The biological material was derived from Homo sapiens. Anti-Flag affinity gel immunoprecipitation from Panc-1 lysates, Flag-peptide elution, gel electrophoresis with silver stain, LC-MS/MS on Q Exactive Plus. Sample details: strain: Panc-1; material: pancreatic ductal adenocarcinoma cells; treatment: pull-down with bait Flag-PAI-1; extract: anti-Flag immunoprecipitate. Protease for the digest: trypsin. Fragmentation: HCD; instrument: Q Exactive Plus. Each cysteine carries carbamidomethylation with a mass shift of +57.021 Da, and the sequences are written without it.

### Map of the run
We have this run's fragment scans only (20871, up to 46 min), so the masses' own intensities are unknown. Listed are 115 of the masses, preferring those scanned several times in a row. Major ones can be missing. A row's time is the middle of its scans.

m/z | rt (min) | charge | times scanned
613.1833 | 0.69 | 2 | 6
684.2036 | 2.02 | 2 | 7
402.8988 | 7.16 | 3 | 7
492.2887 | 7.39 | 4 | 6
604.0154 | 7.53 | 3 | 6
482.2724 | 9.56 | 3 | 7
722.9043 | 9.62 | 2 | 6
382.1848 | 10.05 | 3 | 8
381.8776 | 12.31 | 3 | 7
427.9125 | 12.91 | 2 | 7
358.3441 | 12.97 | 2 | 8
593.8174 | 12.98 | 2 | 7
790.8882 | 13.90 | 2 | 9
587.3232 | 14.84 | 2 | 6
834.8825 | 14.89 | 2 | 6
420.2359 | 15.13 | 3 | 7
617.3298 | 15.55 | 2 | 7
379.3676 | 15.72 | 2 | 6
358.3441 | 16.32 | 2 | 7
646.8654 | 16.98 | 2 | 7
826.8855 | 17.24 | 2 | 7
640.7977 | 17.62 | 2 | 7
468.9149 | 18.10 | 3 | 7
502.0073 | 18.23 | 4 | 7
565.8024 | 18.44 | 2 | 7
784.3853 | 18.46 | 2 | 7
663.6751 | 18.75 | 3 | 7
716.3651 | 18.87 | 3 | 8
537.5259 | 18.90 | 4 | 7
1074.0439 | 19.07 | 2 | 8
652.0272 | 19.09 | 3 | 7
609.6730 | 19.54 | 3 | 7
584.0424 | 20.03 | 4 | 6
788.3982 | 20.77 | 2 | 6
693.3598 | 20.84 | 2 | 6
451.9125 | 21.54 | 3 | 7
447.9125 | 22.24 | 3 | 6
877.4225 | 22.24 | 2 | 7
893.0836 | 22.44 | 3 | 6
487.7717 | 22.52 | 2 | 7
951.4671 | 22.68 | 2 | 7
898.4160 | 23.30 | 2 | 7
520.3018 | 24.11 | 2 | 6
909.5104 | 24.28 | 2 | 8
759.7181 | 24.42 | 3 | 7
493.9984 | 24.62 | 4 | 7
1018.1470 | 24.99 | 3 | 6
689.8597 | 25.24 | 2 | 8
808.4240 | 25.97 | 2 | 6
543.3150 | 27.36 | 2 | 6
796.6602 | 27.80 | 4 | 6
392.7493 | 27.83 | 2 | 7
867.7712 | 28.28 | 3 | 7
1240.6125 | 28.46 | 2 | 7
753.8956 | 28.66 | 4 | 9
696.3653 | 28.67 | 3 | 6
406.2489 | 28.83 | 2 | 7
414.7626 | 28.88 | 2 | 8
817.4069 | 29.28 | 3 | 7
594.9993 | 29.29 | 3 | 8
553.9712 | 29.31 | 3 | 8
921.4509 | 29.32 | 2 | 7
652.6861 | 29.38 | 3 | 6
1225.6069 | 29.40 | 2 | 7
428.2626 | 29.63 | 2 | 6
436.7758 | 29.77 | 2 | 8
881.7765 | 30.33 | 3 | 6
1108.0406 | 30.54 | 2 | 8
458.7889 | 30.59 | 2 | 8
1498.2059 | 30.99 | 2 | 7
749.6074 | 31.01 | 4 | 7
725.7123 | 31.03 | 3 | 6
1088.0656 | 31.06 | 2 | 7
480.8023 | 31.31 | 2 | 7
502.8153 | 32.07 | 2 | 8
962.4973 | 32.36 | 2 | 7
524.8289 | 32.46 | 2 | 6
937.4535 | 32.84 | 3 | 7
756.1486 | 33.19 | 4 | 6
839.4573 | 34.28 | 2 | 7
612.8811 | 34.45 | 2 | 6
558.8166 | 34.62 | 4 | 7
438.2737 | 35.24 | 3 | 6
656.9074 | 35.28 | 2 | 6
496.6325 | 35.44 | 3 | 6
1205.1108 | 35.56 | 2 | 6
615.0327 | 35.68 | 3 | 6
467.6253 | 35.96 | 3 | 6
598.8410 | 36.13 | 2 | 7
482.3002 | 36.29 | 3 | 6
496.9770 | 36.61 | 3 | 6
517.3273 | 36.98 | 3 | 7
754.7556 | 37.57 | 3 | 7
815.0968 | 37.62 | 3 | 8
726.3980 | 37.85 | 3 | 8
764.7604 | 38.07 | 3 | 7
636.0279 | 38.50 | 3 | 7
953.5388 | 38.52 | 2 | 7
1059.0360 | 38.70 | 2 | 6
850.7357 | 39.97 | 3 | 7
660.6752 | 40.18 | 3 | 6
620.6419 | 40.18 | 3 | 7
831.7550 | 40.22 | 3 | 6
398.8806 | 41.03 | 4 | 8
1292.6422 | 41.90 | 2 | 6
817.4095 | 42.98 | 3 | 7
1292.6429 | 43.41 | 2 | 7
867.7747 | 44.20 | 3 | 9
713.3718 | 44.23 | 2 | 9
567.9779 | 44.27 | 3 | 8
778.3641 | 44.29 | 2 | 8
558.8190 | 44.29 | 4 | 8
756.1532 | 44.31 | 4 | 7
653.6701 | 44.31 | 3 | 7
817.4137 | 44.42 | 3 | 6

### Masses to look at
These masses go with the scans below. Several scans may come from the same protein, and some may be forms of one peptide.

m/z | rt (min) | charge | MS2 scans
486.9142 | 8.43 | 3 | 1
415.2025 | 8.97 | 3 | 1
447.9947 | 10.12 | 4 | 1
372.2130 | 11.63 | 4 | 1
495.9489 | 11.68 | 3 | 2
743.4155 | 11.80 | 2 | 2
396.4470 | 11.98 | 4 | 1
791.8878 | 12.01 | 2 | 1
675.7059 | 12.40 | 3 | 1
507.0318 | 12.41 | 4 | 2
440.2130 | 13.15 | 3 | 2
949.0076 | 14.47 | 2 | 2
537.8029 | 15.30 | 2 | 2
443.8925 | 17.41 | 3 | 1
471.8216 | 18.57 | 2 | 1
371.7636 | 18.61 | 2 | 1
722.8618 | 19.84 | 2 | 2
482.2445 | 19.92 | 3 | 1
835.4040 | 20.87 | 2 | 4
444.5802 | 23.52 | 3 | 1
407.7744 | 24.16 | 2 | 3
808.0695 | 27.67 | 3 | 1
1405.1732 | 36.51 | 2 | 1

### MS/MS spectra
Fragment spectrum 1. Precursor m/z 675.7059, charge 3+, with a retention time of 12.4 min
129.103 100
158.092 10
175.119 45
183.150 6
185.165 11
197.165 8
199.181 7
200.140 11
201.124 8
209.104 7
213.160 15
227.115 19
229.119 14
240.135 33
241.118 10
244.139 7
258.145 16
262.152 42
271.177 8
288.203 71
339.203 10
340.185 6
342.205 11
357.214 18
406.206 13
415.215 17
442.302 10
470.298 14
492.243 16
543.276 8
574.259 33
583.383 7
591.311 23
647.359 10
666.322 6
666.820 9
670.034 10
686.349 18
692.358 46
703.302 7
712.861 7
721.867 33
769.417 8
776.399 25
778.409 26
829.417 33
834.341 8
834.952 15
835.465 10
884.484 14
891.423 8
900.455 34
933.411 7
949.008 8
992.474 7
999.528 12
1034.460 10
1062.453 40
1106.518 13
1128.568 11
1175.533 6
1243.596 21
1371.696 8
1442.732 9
Matched peaks: 175.12: y1 +R; 262.15: y2 +S; 492.24: y4 +TE; 591.31: y5 +V; 692.36: y6 +T; 829.42: y7 +H; 415.22: y7^2; 900.46: y8 +A; 999.53: y9 +V; 1128.57: y10 +E; 1243.60: y11 +D; 1371.70: y12 +K; 686.35: y12^2; 1442.73: y13 +A; 721.87: y13^2; 778.41: y14^2 +I; 834.95: y15^2 +I; 884.48: y16^2 +V; 949.01: y17^2 +E; 258.15: b2 +KE; 357.21: b3 +V; 470.30: b4 +I; 583.38: b5 +I; 158.09: y1-NH3; 244.14: y2-H2O; 406.21: y7-H2O^2; 712.86: y13-H2O^2; 240.14: b2-H2O; 241.12: b2-NH3; 339.20: b3-H2O; 340.19: b3-NH3; 442.30: a4; 670.03: p-NH3^3; 185.17: int. VI-CO; 200.14: int. AK; 201.12: int. TV; 209.10: int. AH; 213.16: int. VI; 229.12: int. EV; 342.21: int. EVI
Leading candidate: KEVIIAKDEVAHTVTESR [99%]

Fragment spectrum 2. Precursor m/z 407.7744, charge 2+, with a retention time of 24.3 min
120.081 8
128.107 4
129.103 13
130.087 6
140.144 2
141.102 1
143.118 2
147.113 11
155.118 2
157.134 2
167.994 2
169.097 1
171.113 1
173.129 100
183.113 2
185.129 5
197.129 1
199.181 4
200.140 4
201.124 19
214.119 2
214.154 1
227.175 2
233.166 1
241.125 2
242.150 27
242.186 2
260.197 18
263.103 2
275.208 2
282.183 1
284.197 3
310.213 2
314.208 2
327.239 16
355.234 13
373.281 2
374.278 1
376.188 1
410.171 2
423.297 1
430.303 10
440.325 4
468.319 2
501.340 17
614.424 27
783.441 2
Matched peaks: 147.11: y1 +K; 260.20: y2 +L; 373.28: y3 +L; 430.30: y4 +G; 501.34: y5 +A; 614.42: y6 +L; 201.12: b2 +SL; 314.21: b3 +L; 129.10: y1-H2O; 130.09: y1-NH3; 242.19: y2-H2O; 183.11: b2-H2O; 173.13: a2; 143.12: int. GL-CO; 157.13: int. LA-CO; 171.11: int. GL; 185.13: int. LA; 199.18: int. LL-CO; 227.18: int. LL; 242.15: int. LAG; 284.20: int. GLL; 355.23: int. LLAG
Leading candidate: SLLAGLLK [99%]

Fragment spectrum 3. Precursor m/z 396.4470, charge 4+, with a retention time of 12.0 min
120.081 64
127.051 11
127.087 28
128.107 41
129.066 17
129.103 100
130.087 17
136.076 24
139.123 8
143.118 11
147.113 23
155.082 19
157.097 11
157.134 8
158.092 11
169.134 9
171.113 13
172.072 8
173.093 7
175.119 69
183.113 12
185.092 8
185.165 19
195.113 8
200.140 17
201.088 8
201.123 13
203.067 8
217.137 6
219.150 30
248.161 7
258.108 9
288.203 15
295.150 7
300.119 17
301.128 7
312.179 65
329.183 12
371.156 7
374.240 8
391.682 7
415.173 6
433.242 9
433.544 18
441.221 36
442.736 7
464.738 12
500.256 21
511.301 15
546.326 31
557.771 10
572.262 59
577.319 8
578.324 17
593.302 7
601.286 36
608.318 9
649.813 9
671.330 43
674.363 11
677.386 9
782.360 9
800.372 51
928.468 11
Matched peaks: 175.12: y1 +R; 312.18: y2 +H; 441.22: y3 +E; 572.26: y4 +M; 671.33: y5 +V; 800.37: y6 +E; 928.47: y7 +K; 464.74: y7^2; 500.26: y8^2 +A; 557.77: y9^2 +D; 601.29: y10^2 +S; 649.81: y11^2 +P; 433.54: y11^3; 171.11: b2 +LG; 158.09: y1-NH3; 295.15: y2-NH3; 782.36: y6-H2O; 391.68: y6-H2O^2; 143.12: a2; 200.14: a3; 127.09: int. GP-CO; 155.08: int. GP; 157.10: int. PS-CO; 172.07: int. GGG; 185.09: int. PS; 203.07: int. SD; 300.12: int. PSD; 329.18: int. AKE; 371.16: int. PSDA
Leading candidate: LGGGPSDAKEVMEHR [99%]

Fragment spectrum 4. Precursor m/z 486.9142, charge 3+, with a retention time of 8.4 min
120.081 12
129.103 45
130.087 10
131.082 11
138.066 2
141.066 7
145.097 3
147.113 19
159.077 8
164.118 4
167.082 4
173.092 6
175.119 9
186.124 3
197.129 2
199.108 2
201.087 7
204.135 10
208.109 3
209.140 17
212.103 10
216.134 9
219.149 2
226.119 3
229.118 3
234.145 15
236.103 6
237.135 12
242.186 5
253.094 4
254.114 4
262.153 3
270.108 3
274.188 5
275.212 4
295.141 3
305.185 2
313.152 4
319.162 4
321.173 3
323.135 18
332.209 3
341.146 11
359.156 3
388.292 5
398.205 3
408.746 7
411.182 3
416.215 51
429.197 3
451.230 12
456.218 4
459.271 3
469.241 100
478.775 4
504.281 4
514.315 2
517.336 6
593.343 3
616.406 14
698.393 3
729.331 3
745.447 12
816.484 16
Matched peaks: 147.11: y1 +K; 204.14: y2 +G; 319.16: y3 +D; 456.22: y4 +H; 729.33: y6 +CI; 237.14: b2 +HV; 593.34: b6; 129.10: y1-H2O; 130.09: y1-NH3; 186.12: y2-H2O; 332.21: b3-H2O; 209.14: a2
Leading candidate: HVLTAAHCIHDGK [90%]

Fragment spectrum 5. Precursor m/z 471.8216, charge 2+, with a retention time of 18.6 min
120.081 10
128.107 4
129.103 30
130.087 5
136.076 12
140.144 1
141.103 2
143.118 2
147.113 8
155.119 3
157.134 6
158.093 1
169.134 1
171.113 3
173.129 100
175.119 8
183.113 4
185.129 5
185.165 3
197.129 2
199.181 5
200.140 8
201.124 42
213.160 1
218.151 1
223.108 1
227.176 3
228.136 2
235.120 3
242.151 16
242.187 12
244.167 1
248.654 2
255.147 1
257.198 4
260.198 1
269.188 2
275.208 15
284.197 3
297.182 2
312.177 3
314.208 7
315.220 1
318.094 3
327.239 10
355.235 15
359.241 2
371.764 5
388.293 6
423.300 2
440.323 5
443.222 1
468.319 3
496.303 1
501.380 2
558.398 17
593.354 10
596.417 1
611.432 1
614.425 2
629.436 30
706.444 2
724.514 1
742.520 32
Compared with scan 2, the neutral mass is about 128.09 Da heavier. Recurring here: that scan's b2, b3 and y1. Moved by the same mass: scan 2's y2 to 388.29 (y3 here), y3 to 501.38 (y4 here), y4 to 558.40 (y5 here), y5 to 629.44 (y6 here), y6 to 742.52 (y7 here).
Matched peaks: 147.11: y1 +K; 275.21: y2 +K; 388.29: y3 +L; 501.38: y4 +L; 558.40: y5 +G; 629.44: y6 +A; 315.22: y6^2; 742.52: y7 +L; 371.76: y7^2; 201.12: b2 +SL; 314.21: b3 +L; 129.10: y1-H2O; 130.09: y1-NH3; 257.20: y2-H2O; 183.11: b2-H2O; 173.13: a2; 143.12: int. GL-CO; 157.13: int. LA-CO; 171.11: int. GL; 185.13: int. LA; 199.18: int. LL-CO; 227.18: int. LL; 242.15: int. LAG; 242.19: int. LK; 284.20: int. GLL; 355.24: int. LLAG
Leading candidate: SLLAGLLKK [99%]

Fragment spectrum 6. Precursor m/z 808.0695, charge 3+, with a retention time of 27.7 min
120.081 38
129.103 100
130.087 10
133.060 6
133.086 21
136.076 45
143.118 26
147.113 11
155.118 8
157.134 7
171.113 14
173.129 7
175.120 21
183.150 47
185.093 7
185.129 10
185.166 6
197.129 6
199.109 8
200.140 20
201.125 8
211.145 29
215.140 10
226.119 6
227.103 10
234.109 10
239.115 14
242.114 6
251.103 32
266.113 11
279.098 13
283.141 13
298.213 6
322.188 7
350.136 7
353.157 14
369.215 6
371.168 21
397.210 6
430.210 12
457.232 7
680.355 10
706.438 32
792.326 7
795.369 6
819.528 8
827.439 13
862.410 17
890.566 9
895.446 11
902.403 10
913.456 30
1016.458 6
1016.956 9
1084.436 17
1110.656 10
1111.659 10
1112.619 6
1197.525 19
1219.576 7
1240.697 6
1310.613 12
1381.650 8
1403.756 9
Matched peaks: 133.06: y1 +N; 234.11: y2 +T; 371.17: y3 +H; 913.46: y8; 457.23: y8^2; 279.10: b2 +DY; 792.33: b7; 1084.44: b9 +YE; 1197.53: b10 +L; 1310.61: b11 +L; 1381.65: b12 +A; 353.16: y3-H2O; 895.45: y8-H2O; 251.10: a2; 283.14: int. PGQ; 298.21: int. LLA; 430.21: int. PGQF; 680.36: int. PGQFIH; 120.08: immonium F; 136.08: immonium Y
Leading candidate: DYFGAHTYELLAKPGQFIHTN [99%]

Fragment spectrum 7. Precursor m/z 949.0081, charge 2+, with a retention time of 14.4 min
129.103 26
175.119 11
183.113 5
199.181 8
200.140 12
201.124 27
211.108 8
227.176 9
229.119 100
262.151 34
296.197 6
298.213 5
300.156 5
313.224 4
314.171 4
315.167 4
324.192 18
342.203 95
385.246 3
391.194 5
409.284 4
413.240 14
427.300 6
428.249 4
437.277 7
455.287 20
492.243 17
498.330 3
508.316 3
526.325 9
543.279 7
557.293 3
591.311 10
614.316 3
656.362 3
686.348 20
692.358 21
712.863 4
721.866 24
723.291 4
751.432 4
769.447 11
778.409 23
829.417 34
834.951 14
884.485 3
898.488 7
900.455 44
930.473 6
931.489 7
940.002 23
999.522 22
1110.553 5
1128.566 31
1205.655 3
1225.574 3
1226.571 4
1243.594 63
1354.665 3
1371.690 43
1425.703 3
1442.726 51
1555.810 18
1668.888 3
Compared with scan 1, this peptide measures about 128.09 Da lighter. Recurring here: that scan's y11, y12, y12^2, y13, y13^2, y14^2, y15^2 and y16^2. Shifted by that mass: scan 1's b3 to 229.12 (b2 here), b4 to 342.20 (b3 here), b5 to 455.29 (b4 here).
Matched peaks: 175.12: y1 +R; 262.15: y2 +S; 391.19: y3 +E; 492.24: y4 +T; 591.31: y5 +V; 692.36: y6 +T; 829.42: y7 +H; 900.46: y8 +A; 999.52: y9 +V; 1128.57: y10 +E; 1243.59: y11 +D; 1371.69: y12 +K; 686.35: y12^2; 1442.73: y13 +A; 721.87: y13^2; 1555.81: y14 +I; 778.41: y14^2; 1668.89: y15 +I; 834.95: y15^2; 884.49: y16^2 +V; 229.12: b2 +EV; 342.20: b3 +I; 455.29: b4 +I; 526.33: b5 +A; 769.45: b7 +KD; 898.49: b8 +E; 1205.66: b11 +VAH; 1110.55: y10-H2O; 1225.57: y11-H2O; 1226.57: y11-NH3; 1354.67: y12-NH3; 1425.70: y13-NH3; 712.86: y13-H2O^2; 211.11: b2-H2O; 324.19: b3-H2O; 437.28: b4-H2O; 508.32: b5-H2O; 751.43: b7-H2O; 201.12: a2; 498.33: a5; 940.00: p-H2O^2; 199.18: int. II-CO; 200.14: int. AK; 227.18: int. II; 298.21: int. IIA; 300.16: int. EVA; 313.22: int. IAK; 315.17: int. AKD; 428.25: int. IAKD
Leading candidate: EVIIAKDEVAHTVTESR [99%]

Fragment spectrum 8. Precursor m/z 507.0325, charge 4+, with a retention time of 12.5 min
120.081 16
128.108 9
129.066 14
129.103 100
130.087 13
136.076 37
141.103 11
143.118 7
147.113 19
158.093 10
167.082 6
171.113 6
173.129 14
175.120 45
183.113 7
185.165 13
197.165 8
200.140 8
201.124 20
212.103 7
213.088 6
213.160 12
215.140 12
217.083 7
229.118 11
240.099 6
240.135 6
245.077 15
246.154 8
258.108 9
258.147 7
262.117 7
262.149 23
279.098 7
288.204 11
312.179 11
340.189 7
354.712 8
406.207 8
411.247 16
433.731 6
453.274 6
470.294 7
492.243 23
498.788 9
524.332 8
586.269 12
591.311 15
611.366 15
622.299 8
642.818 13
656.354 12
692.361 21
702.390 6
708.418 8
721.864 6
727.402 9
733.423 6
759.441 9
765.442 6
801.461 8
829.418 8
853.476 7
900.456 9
Same neutral mass as scan 1, at another charge and at about the same time. The peaks in common include that scan's y1, y2, y4, y5, y6, y7, y8 and y13^2.
Matched peaks: 175.12: y1 +R; 262.15: y2 +S; 492.24: y4 +TE; 591.31: y5 +V; 692.36: y6 +T; 829.42: y7 +H; 900.46: y8 +A; 622.30: y11^2 +DEV; 721.86: y13^2 +AK; 258.15: b2 +KE; 470.29: b4 +VI; 158.09: y1-NH3; 406.21: y7-H2O^2; 240.14: b2-H2O; 340.19: b3-NH3; 453.27: b4-NH3
Leading candidate: KEVIIAKDEVAHTVTESR [99%]
Further peaks fit a co-eluting peptide: QEYDESGPSIVHR (3+, m/z 506.24): 258.11: b2; 312.18: y2; 411.25: y3; 524.33: y4; 611.37: y5; 708.42: y6; 765.44: y7

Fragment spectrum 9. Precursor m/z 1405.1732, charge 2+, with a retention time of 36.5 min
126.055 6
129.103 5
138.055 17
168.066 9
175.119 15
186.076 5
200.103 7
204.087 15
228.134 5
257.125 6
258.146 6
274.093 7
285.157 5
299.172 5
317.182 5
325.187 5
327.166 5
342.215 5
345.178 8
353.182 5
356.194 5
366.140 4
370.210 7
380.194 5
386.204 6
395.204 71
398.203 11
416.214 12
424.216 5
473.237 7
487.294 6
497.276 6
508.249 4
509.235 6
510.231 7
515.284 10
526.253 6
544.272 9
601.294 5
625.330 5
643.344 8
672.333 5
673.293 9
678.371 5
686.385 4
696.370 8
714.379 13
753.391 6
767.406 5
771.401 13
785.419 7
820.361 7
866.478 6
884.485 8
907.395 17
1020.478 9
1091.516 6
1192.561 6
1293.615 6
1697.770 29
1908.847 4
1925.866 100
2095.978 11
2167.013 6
Matched peaks: 175.12: y1 +R; 395.20: y3 +GY; 510.23: y4 +D; 673.29: y5 +Y; 820.36: y6 +F; 907.40: y7 +S; 1020.48: y8 +L; 1091.52: y9 +A; 1192.56: y10 +T; 1293.62: y11 +T; 1697.77: y14 +PCF; 1925.87: y16 +PM; 2095.98: y18 +GI; 2167.01: y19 +A; 258.15: b3 +AVS; 416.21: b5 +TG; 515.28: b6 +V; 643.34: b7 +Q; 714.38: b8 +A; 771.40: b9 +G; 884.49: b10 +I; 1908.85: y16-NH3; 398.20: b5-H2O; 497.28: b6-H2O; 625.33: b7-H2O; 696.37: b8-H2O; 753.39: b9-H2O; 866.48: b10-H2O; 686.39: a8; 200.10: int. QA; 228.13: int. VQ; 257.13: int. QAG; 285.16: int. GVQ; 299.17: int. VQA; 345.18: int. VSTG; 356.19: int. GVQA; 370.21: int. QAGI; 386.20: int. TGVQ
Leading candidate: AVSTGVQAGIPMPCFTTALSFYDGYR [99%]

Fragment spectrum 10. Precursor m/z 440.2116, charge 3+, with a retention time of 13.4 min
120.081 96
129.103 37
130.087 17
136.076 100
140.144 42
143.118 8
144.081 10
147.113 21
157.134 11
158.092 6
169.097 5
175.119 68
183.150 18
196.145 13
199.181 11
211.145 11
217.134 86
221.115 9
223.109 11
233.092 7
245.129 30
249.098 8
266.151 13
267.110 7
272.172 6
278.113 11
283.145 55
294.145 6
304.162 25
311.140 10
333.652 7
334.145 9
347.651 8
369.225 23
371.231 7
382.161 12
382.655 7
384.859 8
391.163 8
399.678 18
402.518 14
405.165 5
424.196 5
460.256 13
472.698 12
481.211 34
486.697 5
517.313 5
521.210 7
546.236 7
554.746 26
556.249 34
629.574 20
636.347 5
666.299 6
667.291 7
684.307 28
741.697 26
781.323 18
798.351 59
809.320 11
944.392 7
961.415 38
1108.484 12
Matched peaks: 175.12: y1 +R; 304.16: y2 +E; 221.12: y3^2 +H; 556.25: y4 +D; 684.31: y5 +Q; 798.35: y6 +N; 399.68: y6^2; 961.42: y7 +Y; 481.21: y7^2; 1108.48: y8 +F; 554.75: y8^2; 402.52: y9^3 +P; 211.15: b2 +LP; 158.09: y1-NH3; 424.20: y3-NH3; 666.30: y5-H2O; 333.65: y5-H2O^2; 334.15: y5-NH3^2; 781.32: y6-NH3; 391.16: y6-NH3^2; 944.39: y7-NH3; 472.70: y7-NH3^2; 546.24: y8-NH3^2; 183.15: a2; 217.13: int. PF-CO; 245.13: int. PF; 249.10: int. HE-H2O; 267.11: int. HE; 278.11: int. YN; 283.15: int. FY-CO; 311.14: int. FY; 120.08: immonium F; 136.08: immonium Y
Leading candidate: LPFYNQDHER [99%]

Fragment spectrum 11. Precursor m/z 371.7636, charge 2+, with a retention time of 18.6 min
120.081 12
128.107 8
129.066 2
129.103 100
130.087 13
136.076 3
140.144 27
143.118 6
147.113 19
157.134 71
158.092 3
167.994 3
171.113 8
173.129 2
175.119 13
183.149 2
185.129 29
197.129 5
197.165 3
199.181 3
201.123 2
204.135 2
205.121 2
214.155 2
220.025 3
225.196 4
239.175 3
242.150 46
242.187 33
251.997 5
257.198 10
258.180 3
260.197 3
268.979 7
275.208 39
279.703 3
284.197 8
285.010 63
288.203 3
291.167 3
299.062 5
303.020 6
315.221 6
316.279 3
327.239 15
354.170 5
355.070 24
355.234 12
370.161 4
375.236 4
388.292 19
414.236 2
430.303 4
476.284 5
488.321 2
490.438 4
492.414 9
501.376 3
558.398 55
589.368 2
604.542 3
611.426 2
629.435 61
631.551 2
Relative to scan 5, the neutral mass is about 200.12 Da lighter. Shared peaks include that scan's y1, y2, y3, y4, y5, y6 and y6^2.
Matched peaks: 147.11: y1 +K; 275.21: y2 +K; 388.29: y3 +L; 501.38: y4 +L; 558.40: y5 +G; 279.70: y5^2; 629.44: y6 +A; 315.22: y6^2; 185.13: b2 +LA; 242.15: b3 +G; 355.23: b4 +L; 129.10: y1-H2O; 130.09: y1-NH3; 257.20: y2-H2O; 258.18: y2-NH3; 157.13: a2; 214.16: a3; 327.24: a4; 129.07: int. AG; 143.12: int. GL-CO; 171.11: int. GL; 242.19: int. LK; 284.20: int. GLL
Leading candidate: LAGLLKK [99%]

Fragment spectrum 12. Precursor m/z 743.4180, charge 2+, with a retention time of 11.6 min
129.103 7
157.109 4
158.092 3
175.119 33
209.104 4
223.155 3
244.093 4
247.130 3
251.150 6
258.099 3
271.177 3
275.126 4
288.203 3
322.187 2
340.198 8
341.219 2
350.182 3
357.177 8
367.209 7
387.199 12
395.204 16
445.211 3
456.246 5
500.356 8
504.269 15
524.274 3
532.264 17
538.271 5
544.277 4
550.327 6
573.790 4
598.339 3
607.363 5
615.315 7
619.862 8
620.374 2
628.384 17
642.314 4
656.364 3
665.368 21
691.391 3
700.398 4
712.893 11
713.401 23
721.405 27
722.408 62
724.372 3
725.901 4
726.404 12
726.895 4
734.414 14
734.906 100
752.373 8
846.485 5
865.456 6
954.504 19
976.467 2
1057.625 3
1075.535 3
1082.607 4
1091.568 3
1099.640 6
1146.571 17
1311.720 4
Matched peaks: 175.12: y1 +R; 288.20: y2 +I; 846.49: y7; 1099.64: y9 +PR; 550.33: y9^2; 387.20: b3 +TER; 1311.72: b11; 656.36: b11^2; 157.11: y1-H2O; 158.09: y1-NH3; 271.18: y2-NH3; 1082.61: y9-NH3; 619.86: y10-NH3^2; 734.41: p-H2O^2; 734.91: p-NH3^2
Leading candidate: TERPRPNTFVIR [80%]

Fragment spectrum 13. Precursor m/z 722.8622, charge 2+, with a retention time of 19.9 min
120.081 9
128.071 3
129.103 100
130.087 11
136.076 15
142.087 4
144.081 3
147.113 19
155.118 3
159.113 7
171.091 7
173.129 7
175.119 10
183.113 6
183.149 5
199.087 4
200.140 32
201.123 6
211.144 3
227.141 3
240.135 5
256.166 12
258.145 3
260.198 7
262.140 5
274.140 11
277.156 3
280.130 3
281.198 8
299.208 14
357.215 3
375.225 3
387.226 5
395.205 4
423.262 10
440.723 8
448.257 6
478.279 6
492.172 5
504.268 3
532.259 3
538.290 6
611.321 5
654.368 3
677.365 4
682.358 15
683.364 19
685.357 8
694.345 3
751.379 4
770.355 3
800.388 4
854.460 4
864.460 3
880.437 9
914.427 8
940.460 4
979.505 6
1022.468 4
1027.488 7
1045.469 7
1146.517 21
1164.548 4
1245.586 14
Matched peaks: 147.11: y1 +K; 260.20: y2 +L; 423.26: y3 +Y; 538.29: y4 +D; 685.36: y5 +F; 800.39: y6 +D; 914.43: y7 +N; 1045.47: y8 +M; 1146.52: y9 +T; 1245.59: y10 +V; 200.14: b2 +AK; 299.21: b3 +V; 1022.47: b9; 129.10: y1-H2O; 130.09: y1-NH3; 183.11: b2-NH3; 281.20: b3-H2O; 492.17: int. NDFD; 120.08: immonium F; 136.08: immonium Y
Leading candidate: AKVTMNDFDYLK [99%]
Further peaks fit a co-eluting peptide: ISGASEKDIVHSGLAYTMER (3+, m/z 722.03): 175.12: y1; 201.12: b2; 258.15: b3; 770.36: y6; 940.46: y8; 1027.49: y9; 1164.55: y10

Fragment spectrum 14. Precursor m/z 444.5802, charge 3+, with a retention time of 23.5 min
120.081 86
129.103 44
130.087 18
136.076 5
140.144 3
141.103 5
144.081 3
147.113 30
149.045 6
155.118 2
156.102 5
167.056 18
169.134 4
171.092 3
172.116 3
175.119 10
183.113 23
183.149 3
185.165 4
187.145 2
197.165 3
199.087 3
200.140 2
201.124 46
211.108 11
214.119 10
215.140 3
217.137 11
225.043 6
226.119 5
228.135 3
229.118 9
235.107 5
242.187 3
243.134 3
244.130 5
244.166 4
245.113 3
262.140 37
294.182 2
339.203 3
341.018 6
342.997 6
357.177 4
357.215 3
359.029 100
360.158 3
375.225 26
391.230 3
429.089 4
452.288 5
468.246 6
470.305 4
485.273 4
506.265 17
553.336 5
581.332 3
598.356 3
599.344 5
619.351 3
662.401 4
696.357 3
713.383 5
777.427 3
Matched peaks: 147.11: y1 +K; 262.14: y2 +D; 375.23: y3 +L; 506.27: y4 +M; 619.35: y5 +L; 229.12: b2 +DI; 357.22: b3 +K; 599.34: b5 +LE; 713.38: b6 +N; 129.10: y1-H2O; 130.09: y1-NH3; 244.13: y2-H2O; 245.11: y2-NH3; 211.11: b2-H2O; 339.20: b3-H2O; 452.29: b4-H2O; 581.33: b5-H2O; 696.36: b6-NH3; 201.12: a2; 357.18: int. LEN; 360.16: int. MLD; 485.27: int. KLEN
Leading candidate: DIKLENLMLDK [70%]; else DLKLENLMLDK [30%]
Leucine and isoleucine cannot be told apart here.

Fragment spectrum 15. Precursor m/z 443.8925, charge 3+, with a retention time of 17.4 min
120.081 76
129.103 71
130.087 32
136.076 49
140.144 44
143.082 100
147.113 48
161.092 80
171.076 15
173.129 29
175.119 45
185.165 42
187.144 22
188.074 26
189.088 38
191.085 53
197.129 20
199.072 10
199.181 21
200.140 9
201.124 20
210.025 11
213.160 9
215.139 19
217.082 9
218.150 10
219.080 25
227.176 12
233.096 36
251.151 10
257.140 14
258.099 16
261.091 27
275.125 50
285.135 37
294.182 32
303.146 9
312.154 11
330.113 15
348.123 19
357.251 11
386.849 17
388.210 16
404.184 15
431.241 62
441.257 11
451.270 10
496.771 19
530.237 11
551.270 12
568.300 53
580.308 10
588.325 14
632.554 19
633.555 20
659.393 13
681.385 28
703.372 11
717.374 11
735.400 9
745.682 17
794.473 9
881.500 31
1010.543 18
Matched peaks: 147.11: y1 +K; 294.18: y2 +F; 431.24: y3 +H; 568.30: y4 +H; 681.39: y5 +I; 794.47: y6 +L; 881.50: y7 +S; 441.26: y7^2; 1010.54: y8 +E; 189.09: b2 +TS; 129.10: y1-H2O; 130.09: y1-NH3; 551.27: y4-NH3; 496.77: y8-H2O^2; 171.08: b2-H2O; 161.09: a2; 330.11: int. SME-H2O; 348.12: int. SME; 388.21: int. IHH; 451.27: int. SLIH; 120.08: immonium F
Leading candidate: TSMESLIHHFK [99%]

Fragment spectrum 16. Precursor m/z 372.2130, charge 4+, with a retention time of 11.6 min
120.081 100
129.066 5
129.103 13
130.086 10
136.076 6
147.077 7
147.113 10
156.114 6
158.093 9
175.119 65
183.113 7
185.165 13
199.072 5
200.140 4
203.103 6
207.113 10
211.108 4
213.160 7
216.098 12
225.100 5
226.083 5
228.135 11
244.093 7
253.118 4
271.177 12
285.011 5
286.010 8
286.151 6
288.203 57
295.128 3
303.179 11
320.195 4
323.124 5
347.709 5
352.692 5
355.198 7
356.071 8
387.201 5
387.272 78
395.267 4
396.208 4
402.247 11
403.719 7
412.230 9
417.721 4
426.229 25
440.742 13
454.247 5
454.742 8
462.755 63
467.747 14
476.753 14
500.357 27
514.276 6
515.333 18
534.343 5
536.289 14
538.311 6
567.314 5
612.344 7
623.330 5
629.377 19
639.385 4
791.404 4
Matched peaks: 175.12: y1 +R; 288.20: y2 +I; 387.27: y3 +V; 534.34: y4 +F; 387.20: b3 +TER; 426.23: b7^2; 476.75: b8^2 +T; 158.09: y1-NH3; 271.18: y2-NH3; 623.33: b5-NH3; 467.75: b8-H2O^2; 203.10: a2; 185.17: int. VI-CO; 213.16: int. VI; 216.10: int. NT; 286.15: int. ER; 120.08: immonium F
Leading candidate: TERPRPNTFVIR [99%]

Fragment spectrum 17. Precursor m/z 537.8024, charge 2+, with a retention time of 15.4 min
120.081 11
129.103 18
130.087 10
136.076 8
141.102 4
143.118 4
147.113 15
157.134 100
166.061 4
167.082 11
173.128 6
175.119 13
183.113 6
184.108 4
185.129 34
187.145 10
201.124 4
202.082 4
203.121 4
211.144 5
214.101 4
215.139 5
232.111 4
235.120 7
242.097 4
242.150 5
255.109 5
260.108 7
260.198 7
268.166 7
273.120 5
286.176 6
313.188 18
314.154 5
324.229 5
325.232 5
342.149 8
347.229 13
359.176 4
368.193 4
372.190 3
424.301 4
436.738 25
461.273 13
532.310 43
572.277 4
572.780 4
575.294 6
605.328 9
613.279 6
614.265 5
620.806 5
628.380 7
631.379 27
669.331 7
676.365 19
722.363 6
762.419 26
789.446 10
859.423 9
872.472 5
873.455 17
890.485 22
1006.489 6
Matched peaks: 147.11: y1 +K; 260.20: y2 +L; 347.23: y3 +S; 461.27: y4 +N; 532.31: y5 +A; 631.38: y6 +V; 762.42: y7 +M; 890.49: y8 +Q; 185.13: b2 +AI; 313.19: b3 +Q; 129.10: y1-H2O; 130.09: y1-NH3; 872.47: y8-H2O; 873.46: y8-NH3; 436.74: y8-H2O^2; 157.13: a2; 173.13: int. SL-CO; 183.11: int. SL-H2O; 201.12: int. SL; 202.08: int. NS; 232.11: int. QM-CO; 242.15: int. IQ; 255.11: int. ANS-H2O; 260.11: int. QM; 273.12: int. ANS; 359.18: int. QMV; 372.19: int. VANS
Leading candidate: AIQMVANSLK [99%]

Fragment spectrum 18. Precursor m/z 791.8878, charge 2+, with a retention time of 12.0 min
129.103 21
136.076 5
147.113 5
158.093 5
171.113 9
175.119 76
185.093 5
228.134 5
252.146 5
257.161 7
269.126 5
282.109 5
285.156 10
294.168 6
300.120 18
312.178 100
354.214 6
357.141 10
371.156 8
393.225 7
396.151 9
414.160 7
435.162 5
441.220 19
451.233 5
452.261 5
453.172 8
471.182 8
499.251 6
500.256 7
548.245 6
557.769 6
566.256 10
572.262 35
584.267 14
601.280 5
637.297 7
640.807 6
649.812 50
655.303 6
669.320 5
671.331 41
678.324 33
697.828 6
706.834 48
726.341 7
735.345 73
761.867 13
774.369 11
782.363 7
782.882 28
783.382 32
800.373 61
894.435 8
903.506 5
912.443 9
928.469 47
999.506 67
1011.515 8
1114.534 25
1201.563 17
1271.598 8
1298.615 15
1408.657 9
Same neutral mass as scan 3, at another charge and at about the same time. Shared peaks include scan 3's y4, y5, y6, y7, y8^2, y9^2, y10^2 and y11^2.
Matched peaks: 175.12: y1 +R; 312.18: y2 +H; 441.22: y3 +E; 572.26: y4 +M; 671.33: y5 +V; 800.37: y6 +E; 928.47: y7 +K; 999.51: y8 +A; 500.26: y8^2; 1114.53: y9 +D; 557.77: y9^2; 1201.56: y10 +S; 601.28: y10^2; 1298.62: y11 +P; 649.81: y11^2; 678.32: y12^2 +G; 706.83: y13^2 +G; 735.35: y14^2 +G; 171.11: b2 +LG; 228.13: b3 +G; 285.16: b4 +G; 584.27: b7 +PSD; 655.30: b8 +A; 912.44: b10 +KE; 1011.52: b11 +V; 1271.60: b13 +ME; 1408.66: b14 +H; 158.09: y1-NH3; 294.17: y2-H2O; 782.36: y6-H2O; 640.81: y11-H2O^2; 669.32: y12-H2O^2; 697.83: y13-H2O^2; 726.34: y14-H2O^2; 451.23: b6-H2O; 566.26: b7-H2O; 637.30: b8-H2O; 894.44: b10-H2O; 257.16: a4; 782.88: p-H2O^2; 185.09: int. PS; 269.13: int. GGGP; 282.11: int. PSD-H2O; 300.12: int. PSD; 357.14: int. GPSD; 371.16: int. PSDA; 499.25: int. PSDAK; 783.38: p-H2O^2+i
Leading candidate: LGGGPSDAKEVMEHR [99%]

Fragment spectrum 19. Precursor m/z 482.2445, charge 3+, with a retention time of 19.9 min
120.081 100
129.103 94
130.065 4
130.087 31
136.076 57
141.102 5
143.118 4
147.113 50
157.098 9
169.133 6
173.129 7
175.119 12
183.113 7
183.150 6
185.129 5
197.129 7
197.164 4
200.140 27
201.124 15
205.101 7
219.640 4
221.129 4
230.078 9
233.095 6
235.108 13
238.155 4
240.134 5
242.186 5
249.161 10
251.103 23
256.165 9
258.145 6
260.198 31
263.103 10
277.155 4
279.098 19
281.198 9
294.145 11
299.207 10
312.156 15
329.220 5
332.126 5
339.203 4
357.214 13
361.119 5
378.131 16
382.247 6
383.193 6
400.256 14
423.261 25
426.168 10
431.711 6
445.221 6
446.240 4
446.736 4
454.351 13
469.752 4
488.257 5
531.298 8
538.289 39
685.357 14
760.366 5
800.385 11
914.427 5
Same neutral mass as scan 13, in a different charge state and at about the same time. The peaks in common include scan 13's b3, y1, y2, y3, y4, y5, y6 and y7.
Matched peaks: 147.11: y1 +K; 260.20: y2 +L; 423.26: y3 +Y; 538.29: y4 +D; 685.36: y5 +F; 800.39: y6 +D; 914.43: y7 +N; 200.14: b2 +AK; 299.21: b3 +V; 400.26: b4 +T; 531.30: b5 +M; 760.37: b7 +ND; 129.10: y1-H2O; 130.09: y1-NH3; 242.19: y2-H2O; 183.11: b2-NH3; 281.20: b3-H2O; 141.10: b3-H2O^2; 382.25: b4-H2O; 445.22: b8-H2O^2; 173.13: int. VT-CO; 201.12: int. VT; 205.10: int. TM-CO; 230.08: int. ND; 233.10: int. TM; 235.11: int. DF-CO; 249.16: int. YL-CO; 251.10: int. DY-CO; 263.10: int. DF; 277.16: int. YL; 279.10: int. DY; 329.22: int. KVT; 361.12: int. MND; 378.13: int. DFD; 426.17: int. FDY; 120.08: immonium F; 136.08: immonium Y
Leading candidate: AKVTMNDFDYLK [99%]

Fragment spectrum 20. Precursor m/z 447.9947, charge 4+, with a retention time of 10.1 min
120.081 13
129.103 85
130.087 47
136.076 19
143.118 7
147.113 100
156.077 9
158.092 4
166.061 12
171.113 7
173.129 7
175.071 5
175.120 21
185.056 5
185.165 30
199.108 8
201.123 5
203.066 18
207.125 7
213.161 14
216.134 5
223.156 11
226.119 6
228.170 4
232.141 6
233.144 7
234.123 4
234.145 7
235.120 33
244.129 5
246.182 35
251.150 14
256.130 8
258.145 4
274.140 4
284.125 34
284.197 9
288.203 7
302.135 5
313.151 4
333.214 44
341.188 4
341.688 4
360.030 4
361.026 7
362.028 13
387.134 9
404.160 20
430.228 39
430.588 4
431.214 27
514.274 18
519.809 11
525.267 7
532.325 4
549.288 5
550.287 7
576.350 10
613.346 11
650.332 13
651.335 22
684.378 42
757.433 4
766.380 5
Matched peaks: 147.11: y1 +K; 519.81: y9^2; 576.35: y10^2 +I; 404.16: b3 +KCD; 129.10: y1-H2O; 130.09: y1-NH3; 258.15: y2-H2O; 387.13: b3-NH3; 284.20: int. IGL
Leading candidate: KCDPHIGLLHR(me2)GTEK [35%]

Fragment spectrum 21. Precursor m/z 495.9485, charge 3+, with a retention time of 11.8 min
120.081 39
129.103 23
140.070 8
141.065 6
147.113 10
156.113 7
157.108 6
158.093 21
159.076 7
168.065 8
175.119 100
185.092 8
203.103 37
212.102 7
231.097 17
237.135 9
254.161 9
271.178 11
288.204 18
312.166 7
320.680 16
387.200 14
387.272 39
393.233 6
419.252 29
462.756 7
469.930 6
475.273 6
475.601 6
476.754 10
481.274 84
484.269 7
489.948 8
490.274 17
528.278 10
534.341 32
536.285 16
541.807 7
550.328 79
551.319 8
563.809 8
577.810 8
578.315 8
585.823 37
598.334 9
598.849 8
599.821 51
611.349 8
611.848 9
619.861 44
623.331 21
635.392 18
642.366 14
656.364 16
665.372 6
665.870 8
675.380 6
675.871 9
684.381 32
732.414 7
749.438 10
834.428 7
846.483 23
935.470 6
The same neutral mass as scan 16, at another charge and at about the same time. The peaks in common include that scan's b3, b8^2, y1, y2, y3 and y4.
Matched peaks: 175.12: y1 +R; 288.20: y2 +I; 387.27: y3 +V; 534.34: y4 +F; 635.39: y5 +T; 749.44: y6 +N; 846.48: y7 +P; 550.33: y9^2 +PR; 419.25: y10^3 +R; 231.10: b2 +TE; 387.20: b3 +R; 320.68: b5^2 +PR; 476.75: b8^2 +PNT; 599.82: b10^2 +FV; 656.36: b11^2 +I; 157.11: y1-H2O; 158.09: y1-NH3; 271.18: y2-NH3; 732.41: y6-NH3; 541.81: y9-NH3^2; 619.86: y10-NH3^2; 684.38: y11-NH3^2; 623.33: b5-NH3; 312.17: b5-NH3^2; 834.43: b7-NH3; 935.47: b8-NH3; 203.10: a2; 489.95: p-H2O^3; 490.27: p-NH3^3; 212.10: int. PN; 254.16: int. RP; 120.08: immonium F
Leading candidate: TERPRPNTFVIR [99%]

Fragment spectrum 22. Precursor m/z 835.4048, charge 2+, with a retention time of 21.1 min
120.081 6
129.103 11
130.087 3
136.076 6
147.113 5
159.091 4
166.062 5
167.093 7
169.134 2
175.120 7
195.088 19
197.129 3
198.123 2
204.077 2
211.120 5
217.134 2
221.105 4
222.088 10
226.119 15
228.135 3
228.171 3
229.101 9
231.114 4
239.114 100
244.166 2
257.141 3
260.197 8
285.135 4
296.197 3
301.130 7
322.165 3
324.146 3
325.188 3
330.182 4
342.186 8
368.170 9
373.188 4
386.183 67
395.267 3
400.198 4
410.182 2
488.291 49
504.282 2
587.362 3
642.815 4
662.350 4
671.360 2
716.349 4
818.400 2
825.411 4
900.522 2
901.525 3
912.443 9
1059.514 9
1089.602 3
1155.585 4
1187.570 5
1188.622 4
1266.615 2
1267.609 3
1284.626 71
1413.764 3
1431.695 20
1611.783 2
Matched peaks: 504.28: y4; 662.35: y6 +SA; 825.41: y7 +Y; 912.44: y8 +S; 1059.51: y9 +F; 1187.57: y10 +Q; 1284.63: y11 +P; 642.82: y11^2; 1431.70: y12 +F; 716.35: y12^2; 239.11: b2 +TH; 386.18: b3 +F; 1266.62: y11-H2O; 1267.61: y11-NH3; 221.11: b2-H2O; 368.17: b3-H2O; 211.12: a2; 198.12: int. PQ-CO; 226.12: int. PQ; 257.14: int. HF-CO; 285.14: int. HF; 373.19: int. FPQ; 120.08: immonium F; 136.08: immonium Y
Leading candidate: THFPQFSYSASIRE [99%]

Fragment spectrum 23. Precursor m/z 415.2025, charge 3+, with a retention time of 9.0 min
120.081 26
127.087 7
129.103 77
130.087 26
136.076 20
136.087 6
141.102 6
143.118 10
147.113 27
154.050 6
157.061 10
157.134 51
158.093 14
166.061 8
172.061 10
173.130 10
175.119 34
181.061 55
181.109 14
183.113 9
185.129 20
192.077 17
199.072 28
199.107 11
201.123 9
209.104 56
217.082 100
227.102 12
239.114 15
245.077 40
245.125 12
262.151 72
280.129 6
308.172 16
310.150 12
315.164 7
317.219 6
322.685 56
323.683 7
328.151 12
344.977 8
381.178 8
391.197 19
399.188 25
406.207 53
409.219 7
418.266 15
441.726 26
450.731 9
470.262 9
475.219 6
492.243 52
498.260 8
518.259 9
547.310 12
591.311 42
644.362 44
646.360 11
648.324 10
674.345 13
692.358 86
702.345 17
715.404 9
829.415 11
Against scan 7, the neutral mass is about 653.42 Da lighter. Shared peaks include that scan's y1, y2, y3, y4, y5, y6 and y7. Moved by the same mass: that scan's b8 to 245.08 (b2 here).
Matched peaks: 175.12: y1 +R; 262.15: y2 +S; 391.20: y3 +E; 492.24: y4 +T; 591.31: y5 +V; 692.36: y6 +T; 829.42: y7 +H; 450.73: y8^2 +A; 245.08: b2 +DE; 158.09: y1-NH3; 245.13: y2-NH3; 475.22: y4-NH3; 674.35: y6-H2O; 406.21: y7-H2O^2; 441.73: y8-H2O^2; 217.08: a2; 173.13: int. TV-CO; 181.11: int. AH-CO; 183.11: int. TV-H2O; 201.12: int. TV; 209.10: int. AH; 239.11: int. HT; 308.17: int. VAH; 310.15: int. AHT; 409.22: int. VAHT
Leading candidate: DEVAHTVTESR [99%]

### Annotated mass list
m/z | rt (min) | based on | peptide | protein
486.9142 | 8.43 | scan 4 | HVLTAAHCIHDGK | PRSS23
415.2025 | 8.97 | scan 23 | DEVAHTVTESR | AKT2
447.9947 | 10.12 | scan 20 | KCDPHIGLLHR(me2)GTEK (only a guess) | NDUFS2, if the peptide is right
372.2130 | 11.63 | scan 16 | TERPRPNTFVIR | AKT2
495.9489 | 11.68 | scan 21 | TERPRPNTFVIR | AKT2
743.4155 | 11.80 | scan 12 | TERPRPNTFVIR (uncertain) | AKT2, if the peptide is right
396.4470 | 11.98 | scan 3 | LGGGPSDAKEVMEHR | AKT2
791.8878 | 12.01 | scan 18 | LGGGPSDAKEVMEHR | AKT2
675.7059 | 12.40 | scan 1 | KEVIIAKDEVAHTVTESR | AKT2
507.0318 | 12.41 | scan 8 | KEVIIAKDEVAHTVTESR | AKT2
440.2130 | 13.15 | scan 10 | LPFYNQDHER | AKT2
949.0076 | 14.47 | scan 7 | EVIIAKDEVAHTVTESR | AKT2
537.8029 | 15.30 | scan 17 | AIQMVANSLK | AKT2
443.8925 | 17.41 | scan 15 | TSMESLIHHFK | NDUFS2
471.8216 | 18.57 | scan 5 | SLLAGLLKK | AKT2
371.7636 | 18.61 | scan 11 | LAGLLKK | AKT2
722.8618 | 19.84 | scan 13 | AKVTMNDFDYLK | AKT2
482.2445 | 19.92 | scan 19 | AKVTMNDFDYLK | AKT2
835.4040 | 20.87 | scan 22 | THFPQFSYSASIRE | AKT2
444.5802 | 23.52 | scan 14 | DIKLENLMLDK (I or L uncertain) | AKT2 (or a close relative)
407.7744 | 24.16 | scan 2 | SLLAGLLK | AKT2
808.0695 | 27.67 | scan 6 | DYFGAHTYELLAKPGQFIHTN | PGD
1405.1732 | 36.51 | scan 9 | AVSTGVQAGIPMPCFTTALSFYDGYR | PGD

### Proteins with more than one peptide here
- Scans 1, 2, 3, 5, 7, 8, 10, 11, 13, 14, 16, 17, 18, 19, 21, 22 and 23: 13 peptides of RAC-beta serine/threonine-protein kinase (AKT2, P31751). These scans cover residues 65-76, 102-111, 145-156, 185-202, 275-285, 348-357, 379-387, 393-407 and 468-481 of its 481 residues. 1 of the peptides could also come from a close relative. Scan 12 may belong here too.
- Scans 6 and 9: 2 peptides of 6-phosphogluconate dehydrogenase, decarboxylating (PGD, P52209). These scans cover residues 409-434 and 448-468 of its 483 residues.